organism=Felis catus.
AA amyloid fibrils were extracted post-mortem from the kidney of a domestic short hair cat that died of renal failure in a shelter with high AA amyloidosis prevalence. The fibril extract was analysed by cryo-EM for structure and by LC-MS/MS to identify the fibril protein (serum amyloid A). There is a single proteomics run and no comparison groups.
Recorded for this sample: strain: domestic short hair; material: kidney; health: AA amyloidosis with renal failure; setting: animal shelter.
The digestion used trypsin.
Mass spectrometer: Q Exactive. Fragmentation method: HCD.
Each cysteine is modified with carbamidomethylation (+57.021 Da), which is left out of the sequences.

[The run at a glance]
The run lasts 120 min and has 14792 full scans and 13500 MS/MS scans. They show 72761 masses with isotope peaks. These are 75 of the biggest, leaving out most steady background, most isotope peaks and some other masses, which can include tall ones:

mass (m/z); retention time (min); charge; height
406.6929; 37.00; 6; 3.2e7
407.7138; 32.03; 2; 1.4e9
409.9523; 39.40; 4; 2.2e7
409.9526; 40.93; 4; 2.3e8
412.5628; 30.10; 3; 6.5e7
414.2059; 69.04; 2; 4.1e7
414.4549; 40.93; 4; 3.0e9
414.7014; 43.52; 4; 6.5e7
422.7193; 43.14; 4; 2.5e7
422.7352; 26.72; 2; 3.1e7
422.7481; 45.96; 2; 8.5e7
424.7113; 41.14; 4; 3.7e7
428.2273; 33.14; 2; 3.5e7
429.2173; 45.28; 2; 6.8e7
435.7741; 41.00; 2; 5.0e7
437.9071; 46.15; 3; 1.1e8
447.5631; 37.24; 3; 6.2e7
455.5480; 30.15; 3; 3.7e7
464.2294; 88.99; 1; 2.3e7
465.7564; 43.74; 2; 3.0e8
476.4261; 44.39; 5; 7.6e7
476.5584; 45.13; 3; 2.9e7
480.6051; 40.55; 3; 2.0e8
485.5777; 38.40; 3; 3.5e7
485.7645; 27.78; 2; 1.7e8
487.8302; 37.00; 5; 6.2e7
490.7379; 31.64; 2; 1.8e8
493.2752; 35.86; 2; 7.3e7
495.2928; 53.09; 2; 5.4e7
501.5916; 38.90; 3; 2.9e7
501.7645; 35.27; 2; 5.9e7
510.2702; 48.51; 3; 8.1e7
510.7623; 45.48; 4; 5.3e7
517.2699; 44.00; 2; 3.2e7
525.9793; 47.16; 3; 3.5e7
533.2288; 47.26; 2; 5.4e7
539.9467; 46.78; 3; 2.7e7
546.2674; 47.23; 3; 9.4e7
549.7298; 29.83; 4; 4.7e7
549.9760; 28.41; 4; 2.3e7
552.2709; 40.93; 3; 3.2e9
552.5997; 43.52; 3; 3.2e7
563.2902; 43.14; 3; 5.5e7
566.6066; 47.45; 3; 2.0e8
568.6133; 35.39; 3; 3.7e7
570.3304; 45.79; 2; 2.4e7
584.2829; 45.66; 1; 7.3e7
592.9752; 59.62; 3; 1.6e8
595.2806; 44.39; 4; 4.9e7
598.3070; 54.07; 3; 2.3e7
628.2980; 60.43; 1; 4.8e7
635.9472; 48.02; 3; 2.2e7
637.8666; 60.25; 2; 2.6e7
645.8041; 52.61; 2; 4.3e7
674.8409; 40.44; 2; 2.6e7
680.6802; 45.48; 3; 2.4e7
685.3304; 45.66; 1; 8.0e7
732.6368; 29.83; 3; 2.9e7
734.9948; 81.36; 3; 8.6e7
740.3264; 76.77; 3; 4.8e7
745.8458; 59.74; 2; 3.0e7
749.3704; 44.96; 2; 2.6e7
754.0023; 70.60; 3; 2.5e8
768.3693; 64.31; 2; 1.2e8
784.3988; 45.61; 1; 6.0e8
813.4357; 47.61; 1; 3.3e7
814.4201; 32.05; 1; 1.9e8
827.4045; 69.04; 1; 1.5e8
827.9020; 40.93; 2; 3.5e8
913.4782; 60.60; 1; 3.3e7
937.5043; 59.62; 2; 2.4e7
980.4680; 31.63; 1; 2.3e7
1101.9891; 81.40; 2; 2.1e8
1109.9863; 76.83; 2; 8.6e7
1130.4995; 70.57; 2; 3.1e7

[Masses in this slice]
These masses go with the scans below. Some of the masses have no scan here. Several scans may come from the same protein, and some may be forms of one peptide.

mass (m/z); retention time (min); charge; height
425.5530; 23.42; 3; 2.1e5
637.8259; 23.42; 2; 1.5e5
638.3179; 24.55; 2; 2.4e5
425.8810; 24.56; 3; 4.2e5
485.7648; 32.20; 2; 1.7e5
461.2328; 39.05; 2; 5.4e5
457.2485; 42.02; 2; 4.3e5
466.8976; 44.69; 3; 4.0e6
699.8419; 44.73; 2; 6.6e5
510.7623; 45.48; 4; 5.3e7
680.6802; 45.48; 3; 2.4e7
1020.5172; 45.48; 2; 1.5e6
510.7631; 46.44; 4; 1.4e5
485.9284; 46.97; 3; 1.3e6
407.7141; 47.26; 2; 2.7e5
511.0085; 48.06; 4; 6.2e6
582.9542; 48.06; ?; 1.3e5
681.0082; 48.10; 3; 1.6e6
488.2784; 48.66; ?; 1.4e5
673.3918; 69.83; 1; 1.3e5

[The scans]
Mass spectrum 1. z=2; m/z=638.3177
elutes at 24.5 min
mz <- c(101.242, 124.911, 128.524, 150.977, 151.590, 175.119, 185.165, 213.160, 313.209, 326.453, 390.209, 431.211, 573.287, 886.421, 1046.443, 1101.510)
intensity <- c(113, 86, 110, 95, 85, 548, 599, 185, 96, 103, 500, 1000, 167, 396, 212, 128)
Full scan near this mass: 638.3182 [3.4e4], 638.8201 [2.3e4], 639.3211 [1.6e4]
Candidate: VISDAREN[Deamidated]SQR
How sure: probable, 85%
Assignments: 175.119 = y1+; 185.165 = a2+; 213.160 = b2+; 390.209 = y3+; 431.211 = y7++; 886.421 = b8+; 1046.443 = y9-NH3+; 1101.510 = b10+

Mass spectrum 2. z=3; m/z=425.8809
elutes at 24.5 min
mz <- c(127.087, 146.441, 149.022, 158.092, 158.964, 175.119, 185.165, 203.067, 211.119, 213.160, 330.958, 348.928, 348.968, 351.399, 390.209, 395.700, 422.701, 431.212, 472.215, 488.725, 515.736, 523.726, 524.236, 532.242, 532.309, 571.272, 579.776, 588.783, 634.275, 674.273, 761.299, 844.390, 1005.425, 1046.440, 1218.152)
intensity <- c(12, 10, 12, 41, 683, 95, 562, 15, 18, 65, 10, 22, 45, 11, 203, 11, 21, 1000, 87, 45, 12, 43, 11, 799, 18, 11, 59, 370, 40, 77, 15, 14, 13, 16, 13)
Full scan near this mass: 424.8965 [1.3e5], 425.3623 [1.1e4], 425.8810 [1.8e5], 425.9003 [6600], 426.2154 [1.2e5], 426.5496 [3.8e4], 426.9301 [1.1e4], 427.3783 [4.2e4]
The same neutral mass as scan 1, at another charge and at about the same time. Recurring here: scan 1's b2+, y1+, y3+ and y7++.
Candidate: VISDAREN[Deamidated]SQR
How sure: probable, 95%
Assignments: 158.092 = y1-NH3+; 175.119 = y1+; 185.165 = a2+; 203.067 = internal-SD; 213.160 = b2+; 390.209 = y3+; 422.701 = y7-NH3++; 431.212 = y7++; 472.215 = internal-DARE; 488.725 = y8++; 523.726 = y9-NH3++; 532.242 = y9++; 579.776 = y10-H2O++; 588.783 = y10++; 634.275 = y5+; 844.390 = y7-NH3+; 1046.440 = y9-NH3+

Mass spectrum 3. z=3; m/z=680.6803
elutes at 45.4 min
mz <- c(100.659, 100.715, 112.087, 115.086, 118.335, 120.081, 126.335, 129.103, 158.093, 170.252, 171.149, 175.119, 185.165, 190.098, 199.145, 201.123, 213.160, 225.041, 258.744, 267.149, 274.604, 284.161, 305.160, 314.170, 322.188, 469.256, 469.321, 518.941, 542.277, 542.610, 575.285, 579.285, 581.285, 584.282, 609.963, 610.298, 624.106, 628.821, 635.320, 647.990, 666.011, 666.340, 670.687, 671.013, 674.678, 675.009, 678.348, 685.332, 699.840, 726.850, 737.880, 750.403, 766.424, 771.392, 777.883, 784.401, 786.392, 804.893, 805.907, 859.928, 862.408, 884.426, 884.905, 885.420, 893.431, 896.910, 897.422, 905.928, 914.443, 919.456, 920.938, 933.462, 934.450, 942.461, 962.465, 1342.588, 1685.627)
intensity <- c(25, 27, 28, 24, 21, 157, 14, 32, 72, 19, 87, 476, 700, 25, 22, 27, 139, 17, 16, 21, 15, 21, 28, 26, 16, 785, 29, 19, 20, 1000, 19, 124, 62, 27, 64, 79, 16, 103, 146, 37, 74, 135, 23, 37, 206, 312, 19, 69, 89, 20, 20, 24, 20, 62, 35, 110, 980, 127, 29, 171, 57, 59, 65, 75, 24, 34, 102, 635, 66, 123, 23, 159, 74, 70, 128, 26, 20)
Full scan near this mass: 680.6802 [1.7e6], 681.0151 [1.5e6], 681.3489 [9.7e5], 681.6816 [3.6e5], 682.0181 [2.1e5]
Relative to scan 2, this peptide measures about 764.40 Da heavier. The peaks in common include scan 2's b2+ and y1+. Moved by the same mass, divided by the ion's charge: that scan's y9++ to 914.443 (y15++ here).
Candidate: VISDARENSQRVTDFFR
How sure: secure, 99%
Assignments: 112.087 = imm(R-NH3); 120.081 = imm(F); 158.093 = y1-NH3+; 175.119 = y1+; 185.165 = a2+; 201.123 = internal-IS; 213.160 = b2+; 305.160 = y2-NH3+; 322.188 = y2+; 469.256 = y3+; 584.282 = y4+; 609.963 = y15+++; 610.298 = y15+++ iso1; 628.821 = b11++; 635.320 = y10++; 674.678 = p-H2O+++; 675.009 = p-NH3+++; 678.348 = b12++; 685.332 = y5+; 699.840 = y11++; 771.392 = b7+; 784.401 = y6+; 786.392 = b14++; 804.893 = y13-NH3++; 859.928 = b15++; 862.408 = y14-NH3++; 905.928 = y15-NH3++; 914.443 = y15++; 933.462 = b16++; 962.465 = y16-NH3++

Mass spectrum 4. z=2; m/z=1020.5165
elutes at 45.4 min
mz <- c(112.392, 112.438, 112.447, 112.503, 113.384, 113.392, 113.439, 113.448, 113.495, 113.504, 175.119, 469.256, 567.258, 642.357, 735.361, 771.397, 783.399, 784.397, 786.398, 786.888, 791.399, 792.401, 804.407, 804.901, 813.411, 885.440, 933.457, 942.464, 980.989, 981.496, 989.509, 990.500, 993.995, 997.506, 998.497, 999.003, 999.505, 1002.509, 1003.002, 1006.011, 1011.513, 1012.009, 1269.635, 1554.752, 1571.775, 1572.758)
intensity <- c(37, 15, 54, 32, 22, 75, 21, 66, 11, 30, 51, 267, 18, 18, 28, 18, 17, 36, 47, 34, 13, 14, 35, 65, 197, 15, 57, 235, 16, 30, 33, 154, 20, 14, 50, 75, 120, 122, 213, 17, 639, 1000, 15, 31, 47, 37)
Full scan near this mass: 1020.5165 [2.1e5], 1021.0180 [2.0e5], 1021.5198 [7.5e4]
Same neutral mass as scan 3, at another charge and at about the same time. Recurring here: scan 3's b7+, b14++, b16++, y1+, y3+ and y6+.
Candidate: VISDARENSQRVTDFFR
How sure: secure, 98%
Assignments: 175.119 = y1+; 469.256 = y3+; 567.258 = y4-NH3+; 642.357 = b6+; 771.397 = b7+; 784.397 = y6+; 786.398 = b14++; 804.407 = y13-H2O++; 804.901 = y13-NH3++; 813.411 = y13++; 885.440 = b8+; 933.457 = b16++; 1011.513 = p-H2O++; 1012.009 = p-NH3++; 1269.635 = y10+; 1571.775 = b14+

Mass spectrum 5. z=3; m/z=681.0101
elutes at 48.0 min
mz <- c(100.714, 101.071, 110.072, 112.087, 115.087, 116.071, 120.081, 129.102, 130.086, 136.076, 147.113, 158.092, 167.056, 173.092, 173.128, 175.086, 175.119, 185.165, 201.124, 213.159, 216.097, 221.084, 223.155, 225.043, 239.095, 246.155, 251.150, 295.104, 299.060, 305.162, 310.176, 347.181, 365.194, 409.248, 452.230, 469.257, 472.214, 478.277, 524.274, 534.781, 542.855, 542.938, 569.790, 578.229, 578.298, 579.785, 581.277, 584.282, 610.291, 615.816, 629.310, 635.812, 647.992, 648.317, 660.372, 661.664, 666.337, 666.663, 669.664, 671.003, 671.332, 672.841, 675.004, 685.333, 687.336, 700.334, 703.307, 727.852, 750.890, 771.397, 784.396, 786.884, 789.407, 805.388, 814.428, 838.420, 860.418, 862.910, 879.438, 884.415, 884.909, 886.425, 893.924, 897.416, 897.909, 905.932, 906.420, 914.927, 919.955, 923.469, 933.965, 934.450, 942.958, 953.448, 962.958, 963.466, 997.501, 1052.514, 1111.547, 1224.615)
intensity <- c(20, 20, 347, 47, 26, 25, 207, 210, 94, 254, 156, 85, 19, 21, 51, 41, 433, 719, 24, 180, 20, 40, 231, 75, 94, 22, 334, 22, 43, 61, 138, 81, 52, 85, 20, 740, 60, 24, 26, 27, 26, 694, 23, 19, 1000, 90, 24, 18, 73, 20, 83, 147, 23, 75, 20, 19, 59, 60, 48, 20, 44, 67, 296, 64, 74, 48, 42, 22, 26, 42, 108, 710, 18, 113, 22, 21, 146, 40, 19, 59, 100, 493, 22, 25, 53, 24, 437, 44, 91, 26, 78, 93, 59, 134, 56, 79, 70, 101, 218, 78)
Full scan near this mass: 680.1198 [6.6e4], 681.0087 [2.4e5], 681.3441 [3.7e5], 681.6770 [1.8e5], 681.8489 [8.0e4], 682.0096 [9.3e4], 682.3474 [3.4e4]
Against scan 3, this peptide measures about 0.99 Da heavier. Recurring here: scan 3's b2+, b7+, y1+, y3+, y4+, y5+ and y6+. Shifted by that mass, divided by the ion's charge: that scan's b11++ to 629.310, b14++ to 786.884, b15++ to 860.418, y10++ to 635.812, y11++ to 700.334.
Candidate: VISDAREN[Deamidated]SQRVTDFFR
How sure: secure, 99%
Assignments: 101.071 = imm(Q); 112.087 = imm(R-NH3); 120.081 = imm(F); 158.092 = y1-NH3+; 173.128 = internal-IS-CO; 175.119 = y1+; 185.165 = a2+; 201.124 = internal-IS; 213.159 = b2+; 216.097 = internal-SQ; 305.162 = y2-NH3+; 452.230 = y3-NH3+; 469.257 = y3+; 472.214 = internal-DARE; 534.781 = y8++; 569.790 = y9-NH3++; 578.298 = y9++; 581.277 = y14+++; 584.282 = y4+; 610.291 = y15+++; 629.310 = b11++; 635.812 = y10++; 675.004 = p-H2O+++; 685.333 = y5+; 700.334 = y11++; 771.397 = b7+; 784.396 = y6+; 786.884 = b14++; 805.388 = y13-NH3++; 860.418 = b15++; 862.910 = y14-NH3++; 886.425 = b8+; 905.932 = y15-H2O++; 906.420 = y15-NH3++; 914.927 = y15++; 923.469 = y7-NH3+; 962.958 = y16-NH3++; 963.466 = y16-NH3++ iso1

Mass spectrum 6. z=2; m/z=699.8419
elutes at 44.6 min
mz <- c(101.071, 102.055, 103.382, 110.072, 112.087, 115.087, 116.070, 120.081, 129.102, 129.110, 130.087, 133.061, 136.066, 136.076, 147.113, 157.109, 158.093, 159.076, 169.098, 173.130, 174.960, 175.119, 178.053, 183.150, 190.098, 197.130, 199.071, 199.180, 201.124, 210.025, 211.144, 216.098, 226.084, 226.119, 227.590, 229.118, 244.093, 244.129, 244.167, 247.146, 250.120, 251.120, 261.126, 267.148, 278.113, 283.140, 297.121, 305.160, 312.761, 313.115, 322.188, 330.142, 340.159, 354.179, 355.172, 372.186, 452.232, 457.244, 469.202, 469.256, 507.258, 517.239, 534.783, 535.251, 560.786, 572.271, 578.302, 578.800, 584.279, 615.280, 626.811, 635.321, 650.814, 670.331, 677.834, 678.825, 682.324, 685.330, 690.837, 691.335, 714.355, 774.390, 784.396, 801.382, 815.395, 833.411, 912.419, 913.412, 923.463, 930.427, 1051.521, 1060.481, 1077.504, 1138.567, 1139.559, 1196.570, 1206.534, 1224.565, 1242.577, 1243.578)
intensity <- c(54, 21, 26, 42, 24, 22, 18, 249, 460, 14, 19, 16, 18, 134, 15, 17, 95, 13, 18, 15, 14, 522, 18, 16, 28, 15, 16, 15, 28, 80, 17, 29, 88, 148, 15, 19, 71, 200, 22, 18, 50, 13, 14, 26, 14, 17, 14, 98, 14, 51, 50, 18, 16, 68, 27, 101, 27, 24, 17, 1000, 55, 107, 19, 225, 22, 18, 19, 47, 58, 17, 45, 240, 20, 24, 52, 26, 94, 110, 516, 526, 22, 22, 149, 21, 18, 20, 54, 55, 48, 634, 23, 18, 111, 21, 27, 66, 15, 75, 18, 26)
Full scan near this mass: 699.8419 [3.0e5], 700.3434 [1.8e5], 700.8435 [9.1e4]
Against scan 4, the neutral mass is about 641.35 Da lighter. The peaks in common include scan 4's y1+, y3+ and y6+. Moved by the same mass: that scan's b8+ to 244.093 (b2+ here), b14+ to 930.427 (b8+ here).
Candidate: ENSQRVTDFFR
How sure: secure, 99%
Assignments: 101.071 = imm(Q); 102.055 = a1+; 112.087 = imm(R-NH3); 120.081 = imm(F); 157.109 = y1-H2O+; 158.093 = y1-NH3+; 173.130 = internal-VT-CO; 175.119 = y1+; 201.124 = internal-VT; 216.098 = a2+; 226.084 = b2-H2O+; 244.093 = b2+; 305.160 = y2-NH3+; 313.115 = b3-H2O+; 322.188 = y2+; 330.142 = internal-NSQ; 452.232 = y3-NH3+; 469.256 = y3+; 534.783 = y8++; 578.302 = y9++; 584.279 = y4+; 615.280 = b5+; 626.811 = y10-NH3++; 635.321 = y10++; 685.330 = y5+; 690.837 = p-H2O++; 691.335 = p-NH3++; 714.355 = b6+; 784.396 = y6+; 815.395 = b7+; 912.419 = b8-H2O+; 913.412 = b8-NH3+; 923.463 = y7-NH3+; 930.427 = b8+; 1051.521 = y8-NH3+; 1060.481 = b9-NH3+; 1077.504 = b9+; 1138.567 = y9-NH3+; 1196.570 = a10+; 1224.565 = b10+

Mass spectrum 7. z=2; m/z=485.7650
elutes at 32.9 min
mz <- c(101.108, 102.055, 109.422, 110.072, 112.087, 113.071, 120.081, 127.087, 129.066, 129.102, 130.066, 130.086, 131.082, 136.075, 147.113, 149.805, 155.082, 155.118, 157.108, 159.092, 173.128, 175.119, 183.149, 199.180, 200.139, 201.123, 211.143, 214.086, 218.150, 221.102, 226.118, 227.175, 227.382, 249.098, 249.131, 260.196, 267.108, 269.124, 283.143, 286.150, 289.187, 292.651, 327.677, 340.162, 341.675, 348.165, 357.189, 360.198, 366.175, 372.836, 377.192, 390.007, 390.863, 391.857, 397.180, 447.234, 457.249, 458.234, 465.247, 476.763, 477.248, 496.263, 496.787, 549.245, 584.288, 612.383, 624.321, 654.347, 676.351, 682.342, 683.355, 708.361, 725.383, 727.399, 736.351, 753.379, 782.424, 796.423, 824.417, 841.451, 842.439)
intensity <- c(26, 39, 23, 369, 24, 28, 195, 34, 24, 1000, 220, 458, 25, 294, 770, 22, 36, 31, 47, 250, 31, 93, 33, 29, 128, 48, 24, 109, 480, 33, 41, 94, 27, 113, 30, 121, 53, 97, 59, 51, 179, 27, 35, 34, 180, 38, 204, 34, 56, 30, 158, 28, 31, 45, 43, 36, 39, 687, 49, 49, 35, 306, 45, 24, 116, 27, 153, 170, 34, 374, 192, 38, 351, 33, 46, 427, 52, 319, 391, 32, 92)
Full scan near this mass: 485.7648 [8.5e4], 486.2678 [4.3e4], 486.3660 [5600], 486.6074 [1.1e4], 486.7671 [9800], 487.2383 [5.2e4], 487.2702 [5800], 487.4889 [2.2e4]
Candidate: RGPGGAWAAK
How sure: probable, 90%
Assignments: 101.108 = imm(K); 112.087 = imm(R-NH3); 127.087 = internal-GP-CO; 129.066 = internal-GA; 129.102 = y1-H2O+; 130.086 = y1-NH3+; 147.113 = y1+; 155.082 = internal-GP; 159.092 = imm(W); 200.139 = y2-H2O+; 201.123 = y2-NH3+; 218.150 = y2+; 269.124 = internal-GPGG; 289.187 = y3+; 341.675 = b7++; 377.192 = b8++; 476.763 = p-H2O++; 477.248 = p-NH3++; 496.263 = b6+; 654.347 = a7+; 682.342 = b7+; 725.383 = a8+; 736.351 = b8-NH3+; 753.379 = b8+; 796.423 = a9+; 824.417 = b9+

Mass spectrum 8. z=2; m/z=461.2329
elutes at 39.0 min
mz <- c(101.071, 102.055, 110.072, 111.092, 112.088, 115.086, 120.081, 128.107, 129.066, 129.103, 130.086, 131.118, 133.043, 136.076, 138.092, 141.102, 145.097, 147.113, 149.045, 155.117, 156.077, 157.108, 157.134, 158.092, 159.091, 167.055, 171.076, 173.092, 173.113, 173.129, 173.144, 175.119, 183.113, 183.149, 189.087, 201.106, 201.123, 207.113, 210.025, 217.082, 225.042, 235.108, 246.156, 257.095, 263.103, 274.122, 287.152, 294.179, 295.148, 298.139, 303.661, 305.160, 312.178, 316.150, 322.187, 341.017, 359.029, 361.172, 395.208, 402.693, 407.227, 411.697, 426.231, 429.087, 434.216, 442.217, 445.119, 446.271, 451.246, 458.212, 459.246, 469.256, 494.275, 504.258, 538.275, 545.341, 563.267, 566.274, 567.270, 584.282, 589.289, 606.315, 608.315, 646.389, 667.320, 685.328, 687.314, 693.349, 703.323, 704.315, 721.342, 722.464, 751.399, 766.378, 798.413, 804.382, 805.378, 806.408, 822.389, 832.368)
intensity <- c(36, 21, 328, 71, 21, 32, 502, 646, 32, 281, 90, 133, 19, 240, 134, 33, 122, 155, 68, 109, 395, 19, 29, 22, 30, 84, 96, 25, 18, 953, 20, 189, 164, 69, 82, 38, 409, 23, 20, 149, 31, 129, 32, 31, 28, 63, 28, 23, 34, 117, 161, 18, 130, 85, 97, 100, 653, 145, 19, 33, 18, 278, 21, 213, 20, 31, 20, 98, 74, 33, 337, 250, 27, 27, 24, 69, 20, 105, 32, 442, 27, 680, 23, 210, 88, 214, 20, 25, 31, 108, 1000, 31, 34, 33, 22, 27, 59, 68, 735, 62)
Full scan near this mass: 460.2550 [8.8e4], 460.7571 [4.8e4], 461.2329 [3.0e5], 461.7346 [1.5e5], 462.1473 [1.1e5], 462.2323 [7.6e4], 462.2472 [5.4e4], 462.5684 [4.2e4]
Candidate: VTDFFRH
How sure: secure, 99%
Assignments: 110.072 = imm(H); 112.088 = imm(R-NH3); 120.081 = imm(F); 156.077 = y1+; 173.129 = a2+; 183.113 = b2-H2O+; 189.087 = internal-TD-CO; 201.123 = b2+; 217.082 = internal-TD; 235.108 = internal-DF-CO; 263.103 = internal-DF; 295.148 = y2-NH3+; 298.139 = b3-H2O+; 303.661 = y4++; 312.178 = y2+; 316.150 = b3+; 361.172 = y5++; 402.693 = y6-H2O++; 411.697 = y6++; 442.217 = y3-NH3+; 451.246 = internal-FFR; 459.246 = y3+; 566.274 = internal-DFFR; 589.289 = y4-NH3+; 606.315 = y4+; 704.315 = y5-NH3+; 721.342 = y5+; 804.382 = y6-H2O+; 822.389 = y6+

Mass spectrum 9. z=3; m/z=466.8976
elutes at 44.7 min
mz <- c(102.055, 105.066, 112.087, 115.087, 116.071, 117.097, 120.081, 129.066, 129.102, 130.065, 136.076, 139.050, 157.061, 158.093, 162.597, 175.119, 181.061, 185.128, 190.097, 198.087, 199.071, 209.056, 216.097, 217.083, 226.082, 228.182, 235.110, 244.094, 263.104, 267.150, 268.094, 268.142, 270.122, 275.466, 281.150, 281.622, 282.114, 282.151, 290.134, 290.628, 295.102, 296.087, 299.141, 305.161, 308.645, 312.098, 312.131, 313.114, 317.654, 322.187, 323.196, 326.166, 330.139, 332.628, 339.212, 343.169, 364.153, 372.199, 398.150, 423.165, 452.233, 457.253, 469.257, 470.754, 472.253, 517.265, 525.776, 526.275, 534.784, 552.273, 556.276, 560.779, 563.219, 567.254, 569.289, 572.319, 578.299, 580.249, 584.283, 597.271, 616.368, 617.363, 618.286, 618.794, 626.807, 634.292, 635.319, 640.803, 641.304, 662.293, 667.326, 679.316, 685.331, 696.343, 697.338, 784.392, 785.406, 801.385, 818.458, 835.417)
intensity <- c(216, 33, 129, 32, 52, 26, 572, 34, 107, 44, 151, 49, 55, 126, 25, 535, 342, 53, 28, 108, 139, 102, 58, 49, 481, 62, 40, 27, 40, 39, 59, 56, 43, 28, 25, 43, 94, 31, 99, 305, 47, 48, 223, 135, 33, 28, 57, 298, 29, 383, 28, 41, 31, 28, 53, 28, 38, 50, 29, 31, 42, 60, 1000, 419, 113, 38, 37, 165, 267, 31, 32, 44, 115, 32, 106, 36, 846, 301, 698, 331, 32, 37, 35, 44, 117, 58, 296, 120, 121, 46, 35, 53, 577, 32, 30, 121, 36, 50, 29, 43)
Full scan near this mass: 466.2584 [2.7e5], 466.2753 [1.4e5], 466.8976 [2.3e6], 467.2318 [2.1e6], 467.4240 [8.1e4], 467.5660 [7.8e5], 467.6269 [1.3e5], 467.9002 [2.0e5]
The same neutral mass as scan 6, at another charge and at about the same time. Shared peaks include that scan's y2+, y3+, y4+, y5+, y6+, y8++, y9++ and y10++.
Candidate: ENSQRVTDFFR
How sure: secure, 99%
Assignments: 102.055 = a1+; 112.087 = imm(R-NH3); 120.081 = imm(F); 158.093 = y1-NH3+; 175.119 = y1+; 199.071 = internal-TD-H2O; 216.097 = a2+; 217.083 = internal-TD; 226.082 = b2-H2O+; 235.110 = internal-DF-CO; 244.094 = b2+; 263.104 = internal-DF; 299.141 = b5-H2O++; 305.161 = y2-NH3+; 312.131 = internal-NSQ-H2O; 313.114 = b3-H2O+; 322.187 = y2+; 330.139 = internal-NSQ; 343.169 = y5++; 364.153 = internal-TDF; 372.199 = internal-SQR; 452.233 = y3-NH3+; 469.257 = y3+; 470.754 = y7++; 472.253 = internal-RVTD; 525.776 = y8-H2O++; 526.275 = y8-NH3++; 534.784 = y8++; 567.254 = y4-NH3+; 569.289 = y9-H2O++; 578.299 = y9++; 584.283 = y4+; 597.271 = b5-H2O+; 626.807 = y10-NH3++; 635.319 = y10++; 667.326 = y5-H2O+; 685.331 = y5+; 696.343 = b6-H2O+; 784.392 = y6+

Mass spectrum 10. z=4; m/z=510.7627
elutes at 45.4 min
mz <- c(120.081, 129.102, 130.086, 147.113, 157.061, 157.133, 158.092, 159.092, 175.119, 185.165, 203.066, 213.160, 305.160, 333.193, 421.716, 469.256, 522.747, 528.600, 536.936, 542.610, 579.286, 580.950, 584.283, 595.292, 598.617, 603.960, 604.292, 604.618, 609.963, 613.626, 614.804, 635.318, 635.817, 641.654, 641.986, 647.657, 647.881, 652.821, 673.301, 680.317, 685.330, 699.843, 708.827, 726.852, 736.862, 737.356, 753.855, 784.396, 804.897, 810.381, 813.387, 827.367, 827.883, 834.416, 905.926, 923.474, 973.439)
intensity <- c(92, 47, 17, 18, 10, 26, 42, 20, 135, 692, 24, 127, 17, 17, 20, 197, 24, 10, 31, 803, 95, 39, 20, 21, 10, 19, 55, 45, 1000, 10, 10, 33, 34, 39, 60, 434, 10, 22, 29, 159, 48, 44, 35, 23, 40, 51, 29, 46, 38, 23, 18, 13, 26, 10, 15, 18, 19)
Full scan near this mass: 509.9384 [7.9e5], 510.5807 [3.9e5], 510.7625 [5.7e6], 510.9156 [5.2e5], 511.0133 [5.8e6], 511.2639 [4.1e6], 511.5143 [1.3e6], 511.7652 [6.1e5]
Same neutral mass as scan 3, at another charge and at about the same time. Shared peaks include scan 3's y1+, y3+, y4+, y5+, y6+, y10++, y11++ and y15+++.
Candidate: VISDARENSQRVTDFFR
How sure: secure, 99%
Assignments: 120.081 = imm(F); 158.092 = y1-NH3+; 175.119 = y1+; 185.165 = a2+; 203.066 = internal-SD; 213.160 = b2+; 305.160 = y2-NH3+; 469.256 = y3+; 542.610 = y13+++; 580.950 = y14+++; 584.283 = y4+; 609.963 = y15+++; 635.318 = y10++; 635.817 = y10++ iso1; 647.657 = y16+++; 685.330 = y5+; 699.843 = y11++; 784.396 = y6+; 804.897 = y13-NH3++; 905.926 = y15-NH3++; 923.474 = y7-NH3+

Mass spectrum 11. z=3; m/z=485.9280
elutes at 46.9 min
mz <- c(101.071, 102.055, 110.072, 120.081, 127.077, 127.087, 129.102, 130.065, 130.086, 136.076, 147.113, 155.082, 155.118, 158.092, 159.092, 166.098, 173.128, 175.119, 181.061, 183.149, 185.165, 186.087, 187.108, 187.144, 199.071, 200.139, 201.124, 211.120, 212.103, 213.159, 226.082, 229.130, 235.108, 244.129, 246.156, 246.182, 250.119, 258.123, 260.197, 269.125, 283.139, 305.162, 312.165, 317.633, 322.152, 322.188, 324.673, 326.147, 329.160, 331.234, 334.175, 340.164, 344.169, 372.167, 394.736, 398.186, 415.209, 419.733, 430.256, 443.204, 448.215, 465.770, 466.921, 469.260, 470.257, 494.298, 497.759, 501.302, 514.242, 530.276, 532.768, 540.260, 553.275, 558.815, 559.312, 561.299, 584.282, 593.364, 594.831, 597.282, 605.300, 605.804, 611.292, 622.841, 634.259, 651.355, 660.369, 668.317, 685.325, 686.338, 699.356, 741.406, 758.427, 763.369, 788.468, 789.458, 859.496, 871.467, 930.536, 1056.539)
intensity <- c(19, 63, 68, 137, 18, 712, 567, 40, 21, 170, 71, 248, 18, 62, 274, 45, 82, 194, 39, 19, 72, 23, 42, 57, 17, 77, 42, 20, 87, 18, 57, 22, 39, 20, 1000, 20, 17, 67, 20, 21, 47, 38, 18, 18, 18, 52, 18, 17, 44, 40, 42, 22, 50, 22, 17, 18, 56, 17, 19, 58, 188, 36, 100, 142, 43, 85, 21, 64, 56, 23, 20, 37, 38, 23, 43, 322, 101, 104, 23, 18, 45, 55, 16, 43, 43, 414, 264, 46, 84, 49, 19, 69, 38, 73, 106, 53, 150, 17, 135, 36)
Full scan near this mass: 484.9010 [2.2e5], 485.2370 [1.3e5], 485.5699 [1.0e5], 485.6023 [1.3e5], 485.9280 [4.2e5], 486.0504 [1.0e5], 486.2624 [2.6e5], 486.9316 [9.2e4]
Candidate: GPGGAWAAKVISDAR
How sure: secure, 99%
Assignments: 127.087 = a2+; 155.082 = b2+; 158.092 = y1-NH3+; 159.092 = imm(W); 173.128 = internal-IS-CO; 175.119 = y1+; 185.165 = internal-VI-CO; 186.087 = internal-GGA; 200.139 = internal-AK; 201.124 = internal-IS; 212.103 = b3+; 213.159 = internal-VI; 229.130 = y2-NH3+; 246.156 = y2+; 258.123 = internal-AW; 269.125 = b4+; 283.139 = internal-PGGA; 312.165 = a5+; 322.152 = b5-H2O+; 329.160 = internal-AWA; 340.164 = b5+; 372.167 = internal-GGAW; 394.736 = y7++; 430.256 = y8++; 448.215 = y4+; 465.770 = y9++; 466.921 = y14+++; 540.260 = internal-PGGAWA; 558.815 = y10++; 561.299 = y5+; 597.282 = b7+; 622.841 = y12++; 651.355 = y13++; 660.369 = y6+; 668.317 = b8+; 788.468 = y7+; 859.496 = y8+; 930.536 = y9+

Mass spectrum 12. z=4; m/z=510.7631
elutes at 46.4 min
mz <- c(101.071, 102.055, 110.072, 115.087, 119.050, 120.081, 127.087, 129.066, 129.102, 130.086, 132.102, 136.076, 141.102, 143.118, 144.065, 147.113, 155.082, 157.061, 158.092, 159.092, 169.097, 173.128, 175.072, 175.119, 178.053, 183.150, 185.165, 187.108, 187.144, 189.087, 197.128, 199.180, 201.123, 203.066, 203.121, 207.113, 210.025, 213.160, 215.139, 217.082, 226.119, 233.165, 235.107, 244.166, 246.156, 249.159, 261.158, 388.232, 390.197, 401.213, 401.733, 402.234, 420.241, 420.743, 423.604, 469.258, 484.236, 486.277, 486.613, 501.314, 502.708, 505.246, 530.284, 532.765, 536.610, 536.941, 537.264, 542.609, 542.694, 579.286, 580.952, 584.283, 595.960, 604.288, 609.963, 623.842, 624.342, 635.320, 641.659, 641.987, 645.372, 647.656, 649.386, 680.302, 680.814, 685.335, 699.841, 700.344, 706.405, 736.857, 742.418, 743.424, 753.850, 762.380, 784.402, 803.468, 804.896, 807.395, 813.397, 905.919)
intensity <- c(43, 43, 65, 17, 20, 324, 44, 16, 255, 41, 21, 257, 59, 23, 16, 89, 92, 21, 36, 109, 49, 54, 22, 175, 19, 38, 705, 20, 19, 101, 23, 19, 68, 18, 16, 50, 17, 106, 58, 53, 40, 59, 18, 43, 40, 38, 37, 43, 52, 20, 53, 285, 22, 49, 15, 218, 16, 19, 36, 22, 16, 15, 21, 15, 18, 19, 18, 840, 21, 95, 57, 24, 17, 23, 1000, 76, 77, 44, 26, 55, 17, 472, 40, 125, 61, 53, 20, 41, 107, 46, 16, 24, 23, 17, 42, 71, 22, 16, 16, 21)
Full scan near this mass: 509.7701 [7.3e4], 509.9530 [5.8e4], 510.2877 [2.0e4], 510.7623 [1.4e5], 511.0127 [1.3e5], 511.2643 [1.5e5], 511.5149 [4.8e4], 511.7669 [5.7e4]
Same precursor as scan 10. The peaks in common include scan 10's y5+, y6+, y10++, y11++, y13+++, y14+++, y15+++ and y16+++.
Candidate: VISDARENSQRVTDFFR
How sure: secure, 99%
Assignments: 101.071 = imm(Q); 102.055 = imm(E); 120.081 = imm(F); 158.092 = y1-NH3+; 173.128 = internal-IS-CO; 175.072 = internal-SD-CO; 175.119 = y1+; 185.165 = a2+; 189.087 = internal-TD-CO; 201.123 = internal-IS; 203.066 = internal-SD; 213.160 = b2+; 217.082 = internal-TD; 469.258 = y3+; 542.609 = y13+++; 580.952 = y14+++; 584.283 = y4+; 609.963 = y15+++; 624.342 = b6-H2O+; 635.320 = y10++; 647.656 = y16+++; 685.335 = y5+; 699.841 = y11++; 784.402 = y6+; 804.896 = y13-NH3++; 905.919 = y15-NH3++

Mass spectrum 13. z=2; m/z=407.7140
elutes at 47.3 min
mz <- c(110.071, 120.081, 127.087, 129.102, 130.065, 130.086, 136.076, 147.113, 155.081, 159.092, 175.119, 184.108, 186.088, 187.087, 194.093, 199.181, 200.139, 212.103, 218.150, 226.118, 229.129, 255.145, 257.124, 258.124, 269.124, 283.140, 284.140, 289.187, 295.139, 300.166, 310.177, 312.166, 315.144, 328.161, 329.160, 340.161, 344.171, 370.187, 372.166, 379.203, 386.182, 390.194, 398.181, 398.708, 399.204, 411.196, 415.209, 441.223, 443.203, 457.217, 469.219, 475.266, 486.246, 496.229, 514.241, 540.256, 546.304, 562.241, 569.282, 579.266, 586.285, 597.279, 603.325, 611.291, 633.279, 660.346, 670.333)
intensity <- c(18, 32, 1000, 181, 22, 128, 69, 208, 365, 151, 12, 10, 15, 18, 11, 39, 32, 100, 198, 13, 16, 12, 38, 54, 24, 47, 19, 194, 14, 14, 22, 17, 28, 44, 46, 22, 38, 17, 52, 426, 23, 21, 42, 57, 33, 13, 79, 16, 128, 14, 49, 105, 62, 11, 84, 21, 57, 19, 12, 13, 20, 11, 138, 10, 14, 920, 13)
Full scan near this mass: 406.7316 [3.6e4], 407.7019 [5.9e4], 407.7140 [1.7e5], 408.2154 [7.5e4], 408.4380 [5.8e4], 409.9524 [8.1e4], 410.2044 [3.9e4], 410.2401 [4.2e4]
Relative to scan 7, the neutral mass is about 156.10 Da lighter. Shared peaks include that scan's y1+, y2+ and y3+. Moved by the same mass: that scan's b6+ to 340.161 (b5+ here), b8+ to 597.279 (b7+ here).
Candidate: GPGGAWAAK
How sure: secure, 99%
Assignments: 127.087 = a2+; 129.102 = y1-H2O+; 130.086 = y1-NH3+; 147.113 = y1+; 155.081 = b2+; 159.092 = imm(W); 184.108 = a3+; 186.088 = internal-GGA; 194.093 = b3-H2O+; 200.139 = y2-H2O+; 212.103 = b3+; 218.150 = y2+; 258.124 = internal-AW; 269.124 = b4+; 283.140 = internal-PGGA; 289.187 = y3+; 312.166 = a5+; 315.144 = internal-GAW; 329.160 = internal-AWA; 340.161 = b5+; 372.166 = internal-GGAW; 379.203 = y8++; 386.182 = internal-GAWA; 398.708 = p-H2O++; 399.204 = p-NH3++; 469.219 = internal-PGGAW; 475.266 = y4+; 540.256 = internal-PGGAWA; 546.304 = y5+; 569.282 = a7+; 579.266 = b7-H2O+; 597.279 = b7+; 603.325 = y6+; 660.346 = y7+

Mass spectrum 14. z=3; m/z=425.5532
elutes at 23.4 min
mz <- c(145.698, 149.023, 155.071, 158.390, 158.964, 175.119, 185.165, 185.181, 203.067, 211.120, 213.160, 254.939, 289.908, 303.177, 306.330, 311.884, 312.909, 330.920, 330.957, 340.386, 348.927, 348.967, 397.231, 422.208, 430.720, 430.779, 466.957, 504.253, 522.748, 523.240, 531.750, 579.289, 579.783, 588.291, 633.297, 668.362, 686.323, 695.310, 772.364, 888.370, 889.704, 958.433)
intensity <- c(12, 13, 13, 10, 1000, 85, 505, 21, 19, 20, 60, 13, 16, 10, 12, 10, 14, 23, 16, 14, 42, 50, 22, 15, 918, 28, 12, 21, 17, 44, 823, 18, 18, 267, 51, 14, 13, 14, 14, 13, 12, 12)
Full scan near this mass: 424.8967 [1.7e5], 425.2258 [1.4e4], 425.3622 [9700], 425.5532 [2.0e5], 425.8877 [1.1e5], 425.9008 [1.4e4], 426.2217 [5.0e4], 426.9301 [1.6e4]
Against scan 1, the neutral mass is about 0.98 Da lighter. Recurring here: scan 1's b2+ and y1+. Shifted by that mass, divided by the ion's charge: scan 1's y7++ to 430.720.
Candidate: VISDARENSQR
How sure: secure, 99%
Assignments: 175.119 = y1+; 185.165 = a2+; 203.067 = internal-SD; 213.160 = b2+; 303.177 = y2+; 422.208 = y7-NH3++; 430.720 = y7++; 504.253 = y4+; 522.748 = y9-H2O++; 523.240 = y9-NH3++; 531.750 = y9++; 579.289 = y10-H2O++; 579.783 = y10-NH3++; 588.291 = y10++; 633.297 = y5+; 772.364 = y6-NH3+; 958.433 = y8-NH3+

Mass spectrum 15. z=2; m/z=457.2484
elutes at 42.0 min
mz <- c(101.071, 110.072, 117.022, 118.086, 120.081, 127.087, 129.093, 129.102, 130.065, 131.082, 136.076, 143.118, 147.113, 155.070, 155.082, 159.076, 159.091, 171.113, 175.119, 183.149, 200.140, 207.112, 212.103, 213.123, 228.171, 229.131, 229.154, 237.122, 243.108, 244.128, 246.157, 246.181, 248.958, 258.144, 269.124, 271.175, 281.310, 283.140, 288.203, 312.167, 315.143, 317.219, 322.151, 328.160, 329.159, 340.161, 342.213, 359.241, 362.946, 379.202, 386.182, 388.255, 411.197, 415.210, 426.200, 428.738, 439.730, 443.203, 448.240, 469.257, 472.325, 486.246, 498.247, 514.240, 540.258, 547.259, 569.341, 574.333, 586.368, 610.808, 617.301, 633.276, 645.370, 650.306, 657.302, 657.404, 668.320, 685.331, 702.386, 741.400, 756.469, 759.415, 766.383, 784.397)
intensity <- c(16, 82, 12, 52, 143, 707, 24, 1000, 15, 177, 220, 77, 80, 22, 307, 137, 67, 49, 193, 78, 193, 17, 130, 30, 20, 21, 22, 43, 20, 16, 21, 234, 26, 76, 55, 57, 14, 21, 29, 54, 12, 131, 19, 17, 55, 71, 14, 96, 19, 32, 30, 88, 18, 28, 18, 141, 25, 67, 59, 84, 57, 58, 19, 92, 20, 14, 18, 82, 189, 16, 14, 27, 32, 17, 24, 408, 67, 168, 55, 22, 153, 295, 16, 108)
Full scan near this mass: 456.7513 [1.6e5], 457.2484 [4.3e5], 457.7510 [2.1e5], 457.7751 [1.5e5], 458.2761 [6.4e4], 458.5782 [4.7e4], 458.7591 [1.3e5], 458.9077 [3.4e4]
Compared with scan 13, this peptide measures about 99.07 Da heavier. Shared peaks include scan 13's b2+, b3+, b4+ and b5+. Shifted by that mass: that scan's y1+ to 246.181 (y2+ here), y2+ to 317.219 (y3+ here), y3+ to 388.255 (y4+ here), y4+ to 574.333 (y5+ here), y5+ to 645.370 (y6+ here).
Candidate: GPGGAWAAKV
How sure: secure, 99%
Assignments: 118.086 = y1+; 127.087 = a2+; 155.082 = b2+; 159.091 = imm(W); 212.103 = b3+; 228.171 = y2-H2O+; 229.154 = y2-NH3+; 246.181 = y2+; 269.124 = b4+; 271.175 = internal-AAK; 283.140 = internal-PGGA; 312.167 = a5+; 315.143 = internal-GAW; 317.219 = y3+; 322.151 = b5-H2O+; 329.159 = internal-AWA; 340.161 = b5+; 386.182 = internal-GAWA; 388.255 = y4+; 428.738 = y9++; 448.240 = p-H2O++; 540.258 = internal-PGGAWA; 574.333 = y5+; 645.370 = y6+; 650.306 = b8-H2O+; 668.320 = b8+; 702.386 = y7+; 759.415 = y8+

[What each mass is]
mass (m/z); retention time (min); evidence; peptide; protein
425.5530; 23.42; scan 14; VISDARENSQR; SAA1
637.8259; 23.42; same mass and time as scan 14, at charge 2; VISDARENSQR; SAA1
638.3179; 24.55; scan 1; VISDAREN[Deamidated]SQR; SAA1
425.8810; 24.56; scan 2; VISDAREN[Deamidated]SQR; SAA1
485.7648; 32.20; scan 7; RGPGGAWAAK; SAA1
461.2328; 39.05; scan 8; VTDFFRH; SAA1
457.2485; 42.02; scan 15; GPGGAWAAKV; SAA1
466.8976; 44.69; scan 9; ENSQRVTDFFR; SAA1
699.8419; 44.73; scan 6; ENSQRVTDFFR; SAA1
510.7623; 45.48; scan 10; VISDARENSQRVTDFFR; SAA1
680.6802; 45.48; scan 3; VISDARENSQRVTDFFR; SAA1
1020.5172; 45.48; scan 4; VISDARENSQRVTDFFR; SAA1
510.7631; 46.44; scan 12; VISDARENSQRVTDFFR; SAA1
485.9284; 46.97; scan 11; GPGGAWAAKVISDAR; SAA1
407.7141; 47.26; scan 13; GPGGAWAAK; SAA1
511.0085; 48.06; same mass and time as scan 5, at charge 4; VISDAREN[Deamidated]SQRVTDFFR; SAA1
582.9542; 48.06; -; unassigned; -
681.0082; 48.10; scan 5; VISDAREN[Deamidated]SQRVTDFFR; SAA1
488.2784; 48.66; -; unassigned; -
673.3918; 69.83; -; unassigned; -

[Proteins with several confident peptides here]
- Scans 1, 2, 3, 4, 5, 6, 7, 8, 9, 10, 11, 12, 13, 14 and 15: 8 peptides of Serum amyloid A protein (SAA1, P19707). These scans cover residues 64-91 of its 129 residues.